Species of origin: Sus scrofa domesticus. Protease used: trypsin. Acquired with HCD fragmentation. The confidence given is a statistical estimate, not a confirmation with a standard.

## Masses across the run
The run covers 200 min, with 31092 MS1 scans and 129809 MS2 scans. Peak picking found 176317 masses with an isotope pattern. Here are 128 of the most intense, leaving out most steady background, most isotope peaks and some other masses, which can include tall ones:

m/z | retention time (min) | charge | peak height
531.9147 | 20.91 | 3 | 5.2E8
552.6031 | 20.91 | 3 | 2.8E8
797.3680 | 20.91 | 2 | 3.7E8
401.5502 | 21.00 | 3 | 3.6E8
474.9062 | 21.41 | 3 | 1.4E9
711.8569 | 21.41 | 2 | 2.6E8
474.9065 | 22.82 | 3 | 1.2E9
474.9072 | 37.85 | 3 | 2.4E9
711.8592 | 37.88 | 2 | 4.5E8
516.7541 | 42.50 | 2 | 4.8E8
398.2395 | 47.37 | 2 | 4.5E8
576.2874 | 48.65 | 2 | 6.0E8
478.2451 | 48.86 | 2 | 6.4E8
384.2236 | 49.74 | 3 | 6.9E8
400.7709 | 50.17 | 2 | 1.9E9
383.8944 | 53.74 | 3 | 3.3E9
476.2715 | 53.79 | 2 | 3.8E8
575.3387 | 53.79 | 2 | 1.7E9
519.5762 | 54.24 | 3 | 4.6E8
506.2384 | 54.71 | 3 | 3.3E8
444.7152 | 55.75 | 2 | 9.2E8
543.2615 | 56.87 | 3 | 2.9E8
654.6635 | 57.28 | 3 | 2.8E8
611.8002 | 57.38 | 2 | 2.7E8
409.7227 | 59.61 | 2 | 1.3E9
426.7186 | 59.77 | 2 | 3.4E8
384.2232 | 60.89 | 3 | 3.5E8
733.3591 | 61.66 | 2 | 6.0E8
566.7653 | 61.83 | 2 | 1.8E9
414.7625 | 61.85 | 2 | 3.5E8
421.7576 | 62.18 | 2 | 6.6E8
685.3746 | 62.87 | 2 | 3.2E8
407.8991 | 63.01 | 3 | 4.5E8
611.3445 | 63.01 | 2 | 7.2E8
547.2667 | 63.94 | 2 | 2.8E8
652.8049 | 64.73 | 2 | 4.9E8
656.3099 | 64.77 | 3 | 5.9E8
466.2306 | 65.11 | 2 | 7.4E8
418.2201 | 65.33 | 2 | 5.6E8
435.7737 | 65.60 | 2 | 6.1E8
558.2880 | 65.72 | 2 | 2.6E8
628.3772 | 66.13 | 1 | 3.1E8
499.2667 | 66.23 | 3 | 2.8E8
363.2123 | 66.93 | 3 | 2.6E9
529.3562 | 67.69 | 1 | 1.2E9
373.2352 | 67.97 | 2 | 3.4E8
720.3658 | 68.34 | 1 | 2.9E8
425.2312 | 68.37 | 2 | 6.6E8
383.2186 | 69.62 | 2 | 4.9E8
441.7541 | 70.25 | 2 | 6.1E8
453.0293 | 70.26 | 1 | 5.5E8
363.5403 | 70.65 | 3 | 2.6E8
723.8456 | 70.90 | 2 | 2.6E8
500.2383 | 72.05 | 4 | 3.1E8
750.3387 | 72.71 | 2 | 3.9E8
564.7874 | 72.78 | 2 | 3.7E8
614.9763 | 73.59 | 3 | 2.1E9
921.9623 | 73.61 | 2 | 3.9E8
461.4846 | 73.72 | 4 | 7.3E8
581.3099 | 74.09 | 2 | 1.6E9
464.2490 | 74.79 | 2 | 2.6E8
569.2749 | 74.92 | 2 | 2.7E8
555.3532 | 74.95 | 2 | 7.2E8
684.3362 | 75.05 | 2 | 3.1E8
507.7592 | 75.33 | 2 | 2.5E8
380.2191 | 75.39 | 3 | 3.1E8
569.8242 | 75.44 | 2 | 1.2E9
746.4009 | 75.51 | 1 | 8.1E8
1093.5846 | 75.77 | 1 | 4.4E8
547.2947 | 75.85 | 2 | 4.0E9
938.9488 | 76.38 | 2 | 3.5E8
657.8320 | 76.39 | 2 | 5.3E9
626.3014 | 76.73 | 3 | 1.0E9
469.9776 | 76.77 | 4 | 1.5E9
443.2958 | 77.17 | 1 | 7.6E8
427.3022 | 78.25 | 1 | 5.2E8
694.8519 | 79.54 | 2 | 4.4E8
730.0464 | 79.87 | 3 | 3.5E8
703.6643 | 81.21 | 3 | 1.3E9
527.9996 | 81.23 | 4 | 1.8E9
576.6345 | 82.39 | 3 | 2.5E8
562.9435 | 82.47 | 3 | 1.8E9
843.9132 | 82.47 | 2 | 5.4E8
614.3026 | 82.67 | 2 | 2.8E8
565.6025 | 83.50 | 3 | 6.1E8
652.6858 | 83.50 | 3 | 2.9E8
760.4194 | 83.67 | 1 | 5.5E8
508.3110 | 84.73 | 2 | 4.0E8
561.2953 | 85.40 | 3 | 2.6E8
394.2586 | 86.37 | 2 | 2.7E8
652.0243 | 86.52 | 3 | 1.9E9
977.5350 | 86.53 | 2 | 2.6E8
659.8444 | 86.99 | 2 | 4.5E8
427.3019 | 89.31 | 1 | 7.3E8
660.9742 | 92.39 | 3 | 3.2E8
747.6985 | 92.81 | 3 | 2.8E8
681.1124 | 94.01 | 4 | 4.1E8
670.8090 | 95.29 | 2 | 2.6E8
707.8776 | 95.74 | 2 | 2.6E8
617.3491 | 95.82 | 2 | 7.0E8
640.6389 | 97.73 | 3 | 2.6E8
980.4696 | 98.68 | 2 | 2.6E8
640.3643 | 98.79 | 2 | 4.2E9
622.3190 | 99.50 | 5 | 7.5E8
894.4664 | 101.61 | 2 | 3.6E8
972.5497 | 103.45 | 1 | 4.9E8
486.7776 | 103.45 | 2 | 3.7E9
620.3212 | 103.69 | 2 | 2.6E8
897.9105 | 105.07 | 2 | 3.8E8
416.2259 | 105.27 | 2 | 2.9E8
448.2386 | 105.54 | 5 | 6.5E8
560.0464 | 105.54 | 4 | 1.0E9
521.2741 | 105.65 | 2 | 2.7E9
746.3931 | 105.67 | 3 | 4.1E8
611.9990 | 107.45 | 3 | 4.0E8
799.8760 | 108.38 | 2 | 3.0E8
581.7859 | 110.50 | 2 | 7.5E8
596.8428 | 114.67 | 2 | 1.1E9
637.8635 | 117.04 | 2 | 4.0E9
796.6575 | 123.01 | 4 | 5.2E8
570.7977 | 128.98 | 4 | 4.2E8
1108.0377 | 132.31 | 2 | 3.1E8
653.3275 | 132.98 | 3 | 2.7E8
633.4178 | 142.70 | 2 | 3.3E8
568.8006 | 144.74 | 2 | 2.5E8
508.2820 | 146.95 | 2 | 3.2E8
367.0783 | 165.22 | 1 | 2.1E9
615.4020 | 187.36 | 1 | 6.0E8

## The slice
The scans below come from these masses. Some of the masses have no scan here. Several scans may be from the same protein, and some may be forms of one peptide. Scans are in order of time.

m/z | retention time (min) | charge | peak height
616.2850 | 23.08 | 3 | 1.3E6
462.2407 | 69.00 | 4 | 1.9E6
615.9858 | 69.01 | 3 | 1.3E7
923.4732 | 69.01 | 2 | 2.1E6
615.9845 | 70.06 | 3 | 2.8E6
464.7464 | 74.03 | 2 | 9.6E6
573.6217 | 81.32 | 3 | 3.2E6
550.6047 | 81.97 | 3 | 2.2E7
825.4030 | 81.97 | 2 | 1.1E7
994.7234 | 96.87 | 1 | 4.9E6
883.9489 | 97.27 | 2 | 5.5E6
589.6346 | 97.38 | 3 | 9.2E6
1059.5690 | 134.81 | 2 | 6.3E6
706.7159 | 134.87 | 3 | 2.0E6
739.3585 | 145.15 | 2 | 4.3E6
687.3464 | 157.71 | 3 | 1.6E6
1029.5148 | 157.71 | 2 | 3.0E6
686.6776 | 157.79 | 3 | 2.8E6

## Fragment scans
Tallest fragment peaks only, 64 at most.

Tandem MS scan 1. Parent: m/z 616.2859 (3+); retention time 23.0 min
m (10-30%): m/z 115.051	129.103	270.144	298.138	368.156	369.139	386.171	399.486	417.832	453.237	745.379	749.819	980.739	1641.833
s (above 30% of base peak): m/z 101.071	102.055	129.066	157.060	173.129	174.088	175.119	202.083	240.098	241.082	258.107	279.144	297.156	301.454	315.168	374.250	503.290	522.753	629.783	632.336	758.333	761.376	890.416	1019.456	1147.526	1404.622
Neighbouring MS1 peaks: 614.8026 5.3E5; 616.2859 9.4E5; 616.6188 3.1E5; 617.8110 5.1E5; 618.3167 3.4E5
Best hit: NSLQEQQEEEEEARK
Certainty: 0.99
Lower-ranked matches: none
Protein: Myosin-10 (A0A480L3S8)
Assignments:
- imm. Q, 101.071
- imm. E, 102.055
- y1-H2O, 129.103
- a2, 174.088
- b2, 202.083
- internal-QE-H2O, 240.098
- internal-QE, 258.107
- b3-H2O, 297.156
- b3-NH3, 298.138
- b3, 315.168
- y3, 374.250
- y4, 503.290
- y10-NH3 2+, 629.783
- y5, 632.336
- y12-NH3 2+, 758.333
- y6, 761.376
- y7, 890.416
- y8, 1019.456
- y9, 1147.526
- y11, 1404.622

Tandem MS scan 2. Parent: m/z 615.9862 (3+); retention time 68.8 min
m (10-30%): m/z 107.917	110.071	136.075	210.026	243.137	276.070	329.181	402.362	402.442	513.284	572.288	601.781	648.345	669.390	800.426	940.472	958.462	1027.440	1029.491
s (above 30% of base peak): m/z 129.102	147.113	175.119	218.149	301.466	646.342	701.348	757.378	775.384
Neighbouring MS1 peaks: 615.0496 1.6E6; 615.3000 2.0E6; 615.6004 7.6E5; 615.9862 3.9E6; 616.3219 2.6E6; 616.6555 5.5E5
Best hit: KKVDDDVGTIEGLEEAK
Certainty: 0.90
Lower-ranked matches: none
Protein: Myosin-10 (A0A480L3S8)
Assignments:
- b2 2+, 129.102
- y1, 147.113
- y2, 218.149
- internal-IE, 243.137
- y3-H2O, 329.181
- y5-NH3, 572.288
- y6, 646.342
- b6, 701.348
- y7-H2O, 757.378
- y7, 775.384
- b9-H2O, 940.472

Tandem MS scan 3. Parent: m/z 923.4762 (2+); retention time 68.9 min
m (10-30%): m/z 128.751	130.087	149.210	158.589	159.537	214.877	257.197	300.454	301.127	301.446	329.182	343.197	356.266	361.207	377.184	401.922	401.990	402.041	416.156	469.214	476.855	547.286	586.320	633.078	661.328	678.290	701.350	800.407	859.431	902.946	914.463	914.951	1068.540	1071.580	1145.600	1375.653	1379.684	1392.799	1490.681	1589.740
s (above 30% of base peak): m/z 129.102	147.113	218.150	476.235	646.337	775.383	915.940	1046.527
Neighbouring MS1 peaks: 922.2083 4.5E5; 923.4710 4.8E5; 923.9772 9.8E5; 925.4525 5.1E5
Same neutral mass as scan 2, in a different charge state and at about the same time. Shared peaks include that scan's b6, y1, y2, y6 and y7.
Best hit: KKVDDDVGTIEGLEEAK
Certainty: 0.99
Lower-ranked matches: none
Protein: Myosin-10 (A0A480L3S8)
Assignments:
- y1-H2O, 129.102
- y1-NH3, 130.087
- y1, 147.113
- y2, 218.150
- b2, 257.197
- y3-H2O, 329.182
- internal-KVD, 343.197
- b3, 356.266
- y4, 476.235
- b5, 586.320
- y6, 646.337
- b6, 701.350
- y7, 775.383
- b7, 800.407
- y16 2+, 859.431
- parent-H2O 2+, 914.463
- parent-NH3 2+, 914.951
- y10, 1046.527
- b10, 1071.580
- y11, 1145.600
- y13, 1375.653
- y14, 1490.681
- y15, 1589.740

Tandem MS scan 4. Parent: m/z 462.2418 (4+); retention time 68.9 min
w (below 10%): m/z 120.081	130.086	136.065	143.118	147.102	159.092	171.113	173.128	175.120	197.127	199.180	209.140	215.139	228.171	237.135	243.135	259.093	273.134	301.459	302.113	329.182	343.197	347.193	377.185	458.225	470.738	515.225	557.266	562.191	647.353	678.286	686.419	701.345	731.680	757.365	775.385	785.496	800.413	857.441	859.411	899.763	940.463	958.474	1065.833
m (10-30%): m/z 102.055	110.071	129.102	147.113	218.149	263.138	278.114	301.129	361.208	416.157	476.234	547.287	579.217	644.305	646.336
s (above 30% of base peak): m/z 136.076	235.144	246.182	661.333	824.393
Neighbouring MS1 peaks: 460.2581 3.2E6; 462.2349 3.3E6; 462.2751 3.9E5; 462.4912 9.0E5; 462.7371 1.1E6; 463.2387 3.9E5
Same neutral mass as scan 3, at another charge and at about the same time. Recurring here: scan 3's b6, b7, y1, y2, y4, y6, y7 and y16 2+.
Best hit: KKVDDDVGTIEGLEEAK
Certainty: 0.99
Lower-ranked matches: none
Protein: Myosin-10 (A0A480L3S8)
Assignments:
- imm. E, 102.055
- b2 2+, 129.102
- y1-NH3, 130.086
- y1, 147.113
- y2, 218.149
- y3-H2O, 329.182
- internal-KVD, 343.197
- y3, 347.193
- y4-H2O, 458.225
- b9-H2O 2+, 470.738
- y4, 476.234
- y6, 646.336
- b6, 701.345
- y7-H2O, 757.365
- y7, 775.385
- b7, 800.413
- b8, 857.441
- y16 2+, 859.411
- b9-H2O, 940.463
- b9, 958.474
Likely interfering peptide: VYNWDVK/2 at m/z 462.24, with y2 246.182, b2 263.138, y3 361.208, y4 547.287, y5 661.333, b5 678.286, y6 824.393

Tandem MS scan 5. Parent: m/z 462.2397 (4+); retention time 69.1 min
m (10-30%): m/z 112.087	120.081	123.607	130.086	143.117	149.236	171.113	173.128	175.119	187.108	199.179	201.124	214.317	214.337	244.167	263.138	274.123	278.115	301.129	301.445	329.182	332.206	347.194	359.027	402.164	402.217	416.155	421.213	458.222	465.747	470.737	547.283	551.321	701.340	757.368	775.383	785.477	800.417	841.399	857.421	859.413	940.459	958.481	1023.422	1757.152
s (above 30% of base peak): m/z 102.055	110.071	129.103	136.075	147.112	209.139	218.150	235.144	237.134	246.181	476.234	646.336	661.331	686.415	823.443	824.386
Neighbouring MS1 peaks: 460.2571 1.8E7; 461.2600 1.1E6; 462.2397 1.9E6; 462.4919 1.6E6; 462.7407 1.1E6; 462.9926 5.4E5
The same neutral mass as scan 2, at another charge and at about the same time. The peaks in common include scan 2's b2 2+, b6, y1, y2, y6 and y7.
Best hit: KKVDDDVGTIEGLEEAK
Certainty: 0.99
Lower-ranked matches: none
Protein: Myosin-10 (A0A480L3S8)
Assignments:
- imm. E, 102.055
- b2 2+, 129.103
- y1-NH3, 130.086
- y1, 147.112
- y2-NH3, 201.124
- y2, 218.150
- y3-H2O, 329.182
- y3, 347.194
- y4-H2O, 458.222
- b9-H2O 2+, 470.737
- y4, 476.234
- y6, 646.336
- b6, 701.340
- y7-H2O, 757.368
- y7, 775.383
- b7, 800.417
- b8, 857.421
- y16 2+, 859.413
- b9-H2O, 940.459
- b9, 958.481

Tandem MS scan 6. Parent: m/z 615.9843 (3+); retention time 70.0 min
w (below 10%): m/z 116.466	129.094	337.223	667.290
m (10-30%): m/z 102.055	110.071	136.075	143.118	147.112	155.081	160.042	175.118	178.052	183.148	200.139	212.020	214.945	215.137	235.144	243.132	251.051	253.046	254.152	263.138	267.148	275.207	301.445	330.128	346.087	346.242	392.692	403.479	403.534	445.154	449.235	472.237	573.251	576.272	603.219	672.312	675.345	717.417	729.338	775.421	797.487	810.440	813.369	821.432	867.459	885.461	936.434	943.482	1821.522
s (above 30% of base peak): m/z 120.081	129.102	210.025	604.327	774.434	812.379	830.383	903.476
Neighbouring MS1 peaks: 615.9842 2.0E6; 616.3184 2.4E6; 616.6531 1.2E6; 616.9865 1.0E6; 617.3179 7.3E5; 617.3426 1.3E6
Best hit: KVDDDVGTIEGLEEAKK
Certainty: 0.99
Lower-ranked matches: none
Protein: Myosin-10 (A0A480L3S8)
Assignments:
- imm. E, 102.055
- y1-H2O, 129.102
- y1, 147.112
- y2, 275.207
- internal-VDD, 330.128
- internal-DDD, 346.087
- y3, 346.242
- internal-VDDD, 445.154
- b9 2+, 472.237
- b5, 573.251
- y5, 604.327
- b6, 672.312
- y6, 717.417
- b7, 729.338
- y7, 774.434
- b8-H2O, 812.379
- b8-NH3, 813.369
- b8, 830.383
- y8-H2O, 885.461
- y8, 903.476
- b9, 943.482

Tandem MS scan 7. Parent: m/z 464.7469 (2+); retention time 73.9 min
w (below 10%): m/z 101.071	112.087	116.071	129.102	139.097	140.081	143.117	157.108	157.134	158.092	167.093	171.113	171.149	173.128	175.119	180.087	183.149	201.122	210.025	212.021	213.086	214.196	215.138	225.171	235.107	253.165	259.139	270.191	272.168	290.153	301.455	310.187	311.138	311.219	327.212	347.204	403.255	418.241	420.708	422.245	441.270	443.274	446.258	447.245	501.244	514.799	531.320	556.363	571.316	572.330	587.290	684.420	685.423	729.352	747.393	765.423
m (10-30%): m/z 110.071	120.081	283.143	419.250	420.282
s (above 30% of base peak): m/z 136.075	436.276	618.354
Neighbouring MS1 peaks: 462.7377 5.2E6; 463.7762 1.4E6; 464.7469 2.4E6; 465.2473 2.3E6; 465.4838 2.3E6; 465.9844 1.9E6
Best hit: YFSLAATR
Certainty: 0.99
Lower-ranked matches: none
Protein: Tropomodulin 3 (TMOD3, A0A8D0UIK0)
Assignments:
- imm. R-NH3, 112.087
- imm. F, 120.081
- imm. Y, 136.075
- y1-H2O, 157.108
- y1-NH3, 158.092
- y1, 175.119
- y2-NH3, 259.139
- a2, 283.143
- b2, 311.138
- y3, 347.204
- y4, 418.241
- y5, 531.320
- y6, 618.354
- y7, 765.423

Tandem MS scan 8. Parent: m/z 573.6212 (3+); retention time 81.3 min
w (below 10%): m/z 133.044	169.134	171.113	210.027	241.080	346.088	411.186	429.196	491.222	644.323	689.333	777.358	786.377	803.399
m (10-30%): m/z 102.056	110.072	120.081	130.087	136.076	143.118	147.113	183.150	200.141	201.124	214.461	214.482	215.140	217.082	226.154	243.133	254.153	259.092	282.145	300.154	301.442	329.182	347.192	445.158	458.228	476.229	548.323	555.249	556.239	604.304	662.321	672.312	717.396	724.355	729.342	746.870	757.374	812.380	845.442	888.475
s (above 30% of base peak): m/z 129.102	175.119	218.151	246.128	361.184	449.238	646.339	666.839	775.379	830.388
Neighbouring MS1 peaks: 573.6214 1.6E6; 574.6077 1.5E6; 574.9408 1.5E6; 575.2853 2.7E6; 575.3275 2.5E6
Best hit: KVDDDVGTIEGLEEAK as its M+1 isotope
Certainty: 0.99
Lower-ranked matches: none
Protein: Myosin-10 (A0A480L3S8)
Assignments:
- imm. E, 102.056
- y1-H2O, 129.102
- y1-NH3, 130.087
- y1, 147.113
- y2-H2O, 200.141
- y2-NH3, 201.124
- y2, 218.151
- internal-IEG-H2O, 282.145
- internal-IEG, 300.154
- y3-H2O, 329.182
- internal-DDD, 346.088
- y3, 347.192
- internal-EGLE, 429.196
- internal-VDDD, 445.158
- b4, 458.228
- y4, 476.229
- b5-H2O, 555.249
- a6, 644.323
- y6, 646.339
- b6, 672.312
- b7, 729.342
- y7-H2O, 757.374
- y7, 775.379
- b15-H2O 2+, 777.358
- b15 2+, 786.377
- b8-H2O, 812.380
- b8, 830.388
- y8, 888.475

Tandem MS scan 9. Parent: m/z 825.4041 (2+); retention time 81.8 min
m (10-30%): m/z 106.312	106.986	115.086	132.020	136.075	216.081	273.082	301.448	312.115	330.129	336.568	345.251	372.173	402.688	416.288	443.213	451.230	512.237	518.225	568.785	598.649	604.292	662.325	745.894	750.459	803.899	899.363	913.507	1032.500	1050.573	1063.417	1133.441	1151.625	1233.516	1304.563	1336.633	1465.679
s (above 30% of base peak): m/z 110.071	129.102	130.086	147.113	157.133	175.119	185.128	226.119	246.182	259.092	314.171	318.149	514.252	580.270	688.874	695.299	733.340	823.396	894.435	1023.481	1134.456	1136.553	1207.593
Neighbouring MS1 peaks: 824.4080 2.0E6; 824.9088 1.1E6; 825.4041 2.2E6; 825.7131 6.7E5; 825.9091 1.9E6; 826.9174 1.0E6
Best hit: ALEEALEAKDEFER
Certainty: 0.99
Lower-ranked matches: none
Protein: Myosin-10 (A0A480L3S8)
Assignments:
- a2, 157.133
- y1, 175.119
- b2, 185.128
- internal-EE, 259.092
- b3, 314.171
- internal-EEA, 330.129
- internal-LEE, 372.173
- b4, 443.213
- y3, 451.230
- y8 2+, 512.237
- b5, 514.252
- y9 2+, 568.785
- y4, 580.270
- y10 2+, 604.292
- y5, 695.299
- y12 2+, 733.340
- y6, 823.396
- y7, 894.435
- y8, 1023.481
- y9, 1136.553
- y10, 1207.593
- y11, 1336.633
- y12, 1465.679

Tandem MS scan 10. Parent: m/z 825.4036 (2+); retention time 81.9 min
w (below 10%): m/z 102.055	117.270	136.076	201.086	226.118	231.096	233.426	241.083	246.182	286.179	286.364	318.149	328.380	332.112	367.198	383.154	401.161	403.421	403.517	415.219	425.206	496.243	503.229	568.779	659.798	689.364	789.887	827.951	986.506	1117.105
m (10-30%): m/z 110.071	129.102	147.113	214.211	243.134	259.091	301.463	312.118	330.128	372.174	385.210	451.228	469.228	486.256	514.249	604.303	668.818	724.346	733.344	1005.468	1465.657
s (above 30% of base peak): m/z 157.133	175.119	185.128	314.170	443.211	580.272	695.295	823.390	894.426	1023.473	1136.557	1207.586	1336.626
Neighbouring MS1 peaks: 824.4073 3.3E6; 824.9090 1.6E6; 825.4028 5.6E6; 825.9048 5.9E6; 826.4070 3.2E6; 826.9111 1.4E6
Same precursor as scan 9 and at about the same time. The peaks in common include scan 9's y8, y9, y9 2+, y10, y10 2+, y11, y12 and y12 2+.
Best hit: ALEEALEAKDEFER
Certainty: 0.99
Lower-ranked matches: none
Protein: Myosin-10 (A0A480L3S8)
Assignments:
- imm. E, 102.055
- a2, 157.133
- y1, 175.119
- b2, 185.128
- internal-EA, 201.086
- internal-EE-CO, 231.096
- internal-EE-H2O, 241.083
- internal-LE, 243.134
- internal-EE, 259.091
- a3, 286.179
- internal-EEA-H2O, 312.118
- b3, 314.170
- internal-EEA, 330.128
- internal-LEE, 372.174
- internal-ALEA, 385.210
- a4, 415.219
- b4-H2O, 425.206
- b4, 443.211
- y3, 451.228
- a5, 486.256
- b5-H2O, 496.243
- y8-H2O 2+, 503.229
- b5, 514.249
- y9 2+, 568.779
- y4, 580.272
- y10 2+, 604.303
- y11 2+, 668.818
- y5, 695.295
- y12-H2O 2+, 724.346
- y12 2+, 733.344
- y13 2+, 789.887
- y6, 823.390
- y7, 894.426
- y8-H2O, 1005.468
- y8, 1023.473
- y9, 1136.557
- y10, 1207.586
- y11, 1336.626
- y12, 1465.657

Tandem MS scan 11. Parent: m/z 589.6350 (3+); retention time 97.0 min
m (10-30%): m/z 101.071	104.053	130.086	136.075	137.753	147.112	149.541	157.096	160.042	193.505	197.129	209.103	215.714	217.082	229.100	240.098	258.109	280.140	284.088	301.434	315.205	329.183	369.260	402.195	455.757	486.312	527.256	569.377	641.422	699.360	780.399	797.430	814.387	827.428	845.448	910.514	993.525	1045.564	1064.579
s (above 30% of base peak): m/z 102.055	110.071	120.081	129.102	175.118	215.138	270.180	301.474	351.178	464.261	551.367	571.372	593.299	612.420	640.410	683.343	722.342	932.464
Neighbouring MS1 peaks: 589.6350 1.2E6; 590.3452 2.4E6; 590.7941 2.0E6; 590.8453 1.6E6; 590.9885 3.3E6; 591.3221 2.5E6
Best hit: HAAALEELSEQLEQAK
Certainty: 0.99
Lower-ranked matches: none
Protein: Myosin-10 (A0A480L3S8)
Assignments:
- imm. Q, 101.071
- imm. E, 102.055
- imm. H, 110.071
- y1-H2O, 129.102
- y1-NH3, 130.086
- y1, 147.112
- b2, 209.103
- b3, 280.140
- y3-NH3, 329.183
- b4, 351.178
- b5, 464.261
- b6, 593.299
- y6-NH3, 699.360
- b7, 722.342
- y7-H2O, 827.428
- y7, 845.448
- y8, 932.464
- y9, 1045.564

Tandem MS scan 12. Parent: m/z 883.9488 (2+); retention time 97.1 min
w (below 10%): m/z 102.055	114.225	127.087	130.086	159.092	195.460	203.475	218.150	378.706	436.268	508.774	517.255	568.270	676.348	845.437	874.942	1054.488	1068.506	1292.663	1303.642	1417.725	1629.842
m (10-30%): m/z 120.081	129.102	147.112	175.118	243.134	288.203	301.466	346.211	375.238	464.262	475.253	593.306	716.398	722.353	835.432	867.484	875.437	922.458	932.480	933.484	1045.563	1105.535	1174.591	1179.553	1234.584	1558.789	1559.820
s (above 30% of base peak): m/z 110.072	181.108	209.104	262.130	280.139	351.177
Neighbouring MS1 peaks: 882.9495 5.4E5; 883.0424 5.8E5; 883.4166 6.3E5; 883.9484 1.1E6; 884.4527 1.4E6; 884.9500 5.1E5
The same neutral mass as scan 11, at another charge and at about the same time. The peaks in common include that scan's b4, b5, b6, b7, y1, y7, y8 and y9.
Best hit: HAAALEELSEQLEQAK
Certainty: 0.99
Lower-ranked matches: none
Protein: Myosin-10 (A0A480L3S8)
Assignments:
- imm. E, 102.055
- imm. H, 110.072
- y1-H2O, 129.102
- y1-NH3, 130.086
- y1, 147.112
- a2, 181.108
- b2, 209.104
- y2, 218.150
- internal-LE, 243.134
- b3-H2O, 262.130
- b3, 280.139
- y3, 346.211
- b4, 351.177
- a5, 436.268
- b5, 464.262
- y4, 475.253
- b10-H2O 2+, 517.255
- b6, 593.306
- y6, 716.398
- b7, 722.353
- b8, 835.432
- y7, 845.437
- parent-H2O 2+, 874.942
- parent-NH3 2+, 875.437
- b9, 922.458
- y8, 932.480
- y9, 1045.563
- y10, 1174.591
- b11, 1179.553
- b12, 1292.663
- y11, 1303.642
- y14, 1558.789
- y15, 1629.842

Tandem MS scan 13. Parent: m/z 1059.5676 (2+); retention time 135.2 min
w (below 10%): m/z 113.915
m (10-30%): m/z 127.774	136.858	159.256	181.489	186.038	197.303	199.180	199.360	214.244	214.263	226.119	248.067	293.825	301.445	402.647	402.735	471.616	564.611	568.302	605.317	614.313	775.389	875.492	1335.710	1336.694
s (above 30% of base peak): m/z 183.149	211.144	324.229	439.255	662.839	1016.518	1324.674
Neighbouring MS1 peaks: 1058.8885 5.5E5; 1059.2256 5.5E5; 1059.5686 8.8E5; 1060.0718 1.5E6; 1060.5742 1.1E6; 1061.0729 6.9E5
Best hit: ILPILDEPPNPTNVEESLK
Certainty: 0.85
Lower-ranked matches: none
Protein: Tropomodulin 3 (TMOD3, A0A8D0UIK0)
Assignments:
- a2, 199.180
- b3, 324.229
- internal-PILD, 439.255
- y5, 605.317
- y11 2+, 614.313
- y12 2+, 662.839
- y9, 1016.518
- y12, 1324.674

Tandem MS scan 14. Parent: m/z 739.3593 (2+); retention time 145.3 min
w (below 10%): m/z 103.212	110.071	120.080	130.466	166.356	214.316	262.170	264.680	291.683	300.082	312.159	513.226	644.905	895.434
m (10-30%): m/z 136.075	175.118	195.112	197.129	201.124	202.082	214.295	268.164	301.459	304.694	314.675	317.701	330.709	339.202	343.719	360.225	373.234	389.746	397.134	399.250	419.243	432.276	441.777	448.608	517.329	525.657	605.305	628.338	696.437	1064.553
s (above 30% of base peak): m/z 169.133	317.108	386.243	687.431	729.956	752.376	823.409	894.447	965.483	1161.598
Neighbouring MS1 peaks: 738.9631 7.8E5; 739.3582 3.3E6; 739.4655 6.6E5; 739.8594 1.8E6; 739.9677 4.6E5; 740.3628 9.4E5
Best hit: SNDPVAAAFADMLR
Certainty: 0.99
Lower-ranked matches: none
Protein: Tropomodulin 3 (TMOD3, A0A8D0UIK0)
Assignments:
- imm. F, 120.080
- internal-PV-CO, 169.133
- y1, 175.118
- internal-PV, 197.129
- b2, 202.082
- internal-PVA, 268.164
- b3-NH3, 300.082
- b3, 317.108
- internal-PVAA, 339.202
- b4-NH3, 397.134
- y3, 419.243
- b5, 513.226
- y5, 605.305
- y6, 752.376
- y7, 823.409
- y8, 894.447
- y9, 965.483
- y10, 1064.553
- y11, 1161.598

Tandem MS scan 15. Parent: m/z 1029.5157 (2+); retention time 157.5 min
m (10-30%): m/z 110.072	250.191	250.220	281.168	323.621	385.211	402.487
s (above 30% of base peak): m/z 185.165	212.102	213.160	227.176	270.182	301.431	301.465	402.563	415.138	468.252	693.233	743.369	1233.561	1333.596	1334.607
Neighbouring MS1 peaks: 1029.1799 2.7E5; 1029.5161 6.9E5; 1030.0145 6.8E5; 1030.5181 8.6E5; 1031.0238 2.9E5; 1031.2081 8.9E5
Best hit: IVGLDQVTGMAETAFGSAYK
Certainty: 0.90
Lower-ranked matches: none
Protein: Myosin-10 (A0A480L3S8)
Assignments:
- a2, 185.165
- b2, 213.160
- b3, 270.182
- internal-VGLD, 385.211
- y4, 468.252
- y7, 743.369
- y13, 1333.596
- y13 isotope, 1334.607

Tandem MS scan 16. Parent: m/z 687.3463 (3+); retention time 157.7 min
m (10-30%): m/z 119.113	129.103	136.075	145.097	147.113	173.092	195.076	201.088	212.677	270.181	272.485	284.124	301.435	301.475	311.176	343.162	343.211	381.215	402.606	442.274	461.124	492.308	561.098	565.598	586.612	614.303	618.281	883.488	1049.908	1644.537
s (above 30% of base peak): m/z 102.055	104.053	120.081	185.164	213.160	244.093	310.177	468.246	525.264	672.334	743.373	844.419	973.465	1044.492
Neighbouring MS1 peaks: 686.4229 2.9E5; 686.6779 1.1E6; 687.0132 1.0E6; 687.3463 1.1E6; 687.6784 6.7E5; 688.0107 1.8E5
Best hit: IVGLDQVTGMAETAFGSAYK as its M+2 isotope
Certainty: 0.99
Lower-ranked matches: none
Protein: Myosin-10 (A0A480L3S8)
Assignments:
- imm. E, 102.055
- imm. M, 104.053
- imm. F, 120.081
- y1-H2O, 129.103
- imm. Y, 136.075
- internal-TA-CO, 145.097
- y1, 147.113
- internal-TA, 173.092
- a2, 185.164
- internal-AE, 201.088
- b2, 213.160
- internal-DQ, 244.093
- b3, 270.181
- y2, 310.177
- internal-DQV, 343.162
- y3, 381.215
- y4, 468.246
- y5, 525.264
- y6, 672.334
- y7, 743.373
- y8, 844.419
- b9, 883.488
- y9, 973.465
- y10, 1044.492

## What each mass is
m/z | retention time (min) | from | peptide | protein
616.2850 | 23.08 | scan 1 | NSLQEQQEEEEEARK | Myosin-10 (A0A480L3S8)
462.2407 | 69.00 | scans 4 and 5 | KKVDDDVGTIEGLEEAK | Myosin-10 (A0A480L3S8)
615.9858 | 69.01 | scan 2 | KKVDDDVGTIEGLEEAK | Myosin-10 (A0A480L3S8)
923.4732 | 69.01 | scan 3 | KKVDDDVGTIEGLEEAK | Myosin-10 (A0A480L3S8)
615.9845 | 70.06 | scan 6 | KVDDDVGTIEGLEEAKK | Myosin-10 (A0A480L3S8)
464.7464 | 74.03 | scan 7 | YFSLAATR | TMOD3
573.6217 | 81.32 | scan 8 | KVDDDVGTIEGLEEAK as its M+1 isotope | Myosin-10 (A0A480L3S8)
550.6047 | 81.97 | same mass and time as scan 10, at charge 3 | ALEEALEAKDEFER | Myosin-10 (A0A480L3S8)
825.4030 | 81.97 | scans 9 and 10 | ALEEALEAKDEFER | Myosin-10 (A0A480L3S8)
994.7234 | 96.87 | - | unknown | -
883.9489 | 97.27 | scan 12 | HAAALEELSEQLEQAK | Myosin-10 (A0A480L3S8)
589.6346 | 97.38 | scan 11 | HAAALEELSEQLEQAK | Myosin-10 (A0A480L3S8)
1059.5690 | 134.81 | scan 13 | ILPILDEPPNPTNVEESLK | TMOD3
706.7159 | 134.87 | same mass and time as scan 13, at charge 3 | ILPILDEPPNPTNVEESLK | TMOD3
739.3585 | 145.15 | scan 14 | SNDPVAAAFADMLR | TMOD3
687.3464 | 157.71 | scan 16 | IVGLDQVTGMAETAFGSAYK as its M+2 isotope | Myosin-10 (A0A480L3S8)
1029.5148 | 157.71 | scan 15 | IVGLDQVTGMAETAFGSAYK | Myosin-10 (A0A480L3S8)
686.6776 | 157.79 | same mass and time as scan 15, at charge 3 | IVGLDQVTGMAETAFGSAYK | Myosin-10 (A0A480L3S8)

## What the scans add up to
- Scans 1, 2, 3, 4, 5, 6, 8, 9, 10, 11, 12, 15 and 16: 7 peptides of Myosin-10 (A0A480L3S8). These scans cover residues 618-637, 1194-1209, 1339-1353, 1371-1388 and 1484-1497 of its 1969 residues.
- Scans 7, 13 and 14: 3 peptides of Tropomodulin 3 (TMOD3, A0A8D0UIK0). These scans cover residues 173-191 and 231-252 of its 386 residues.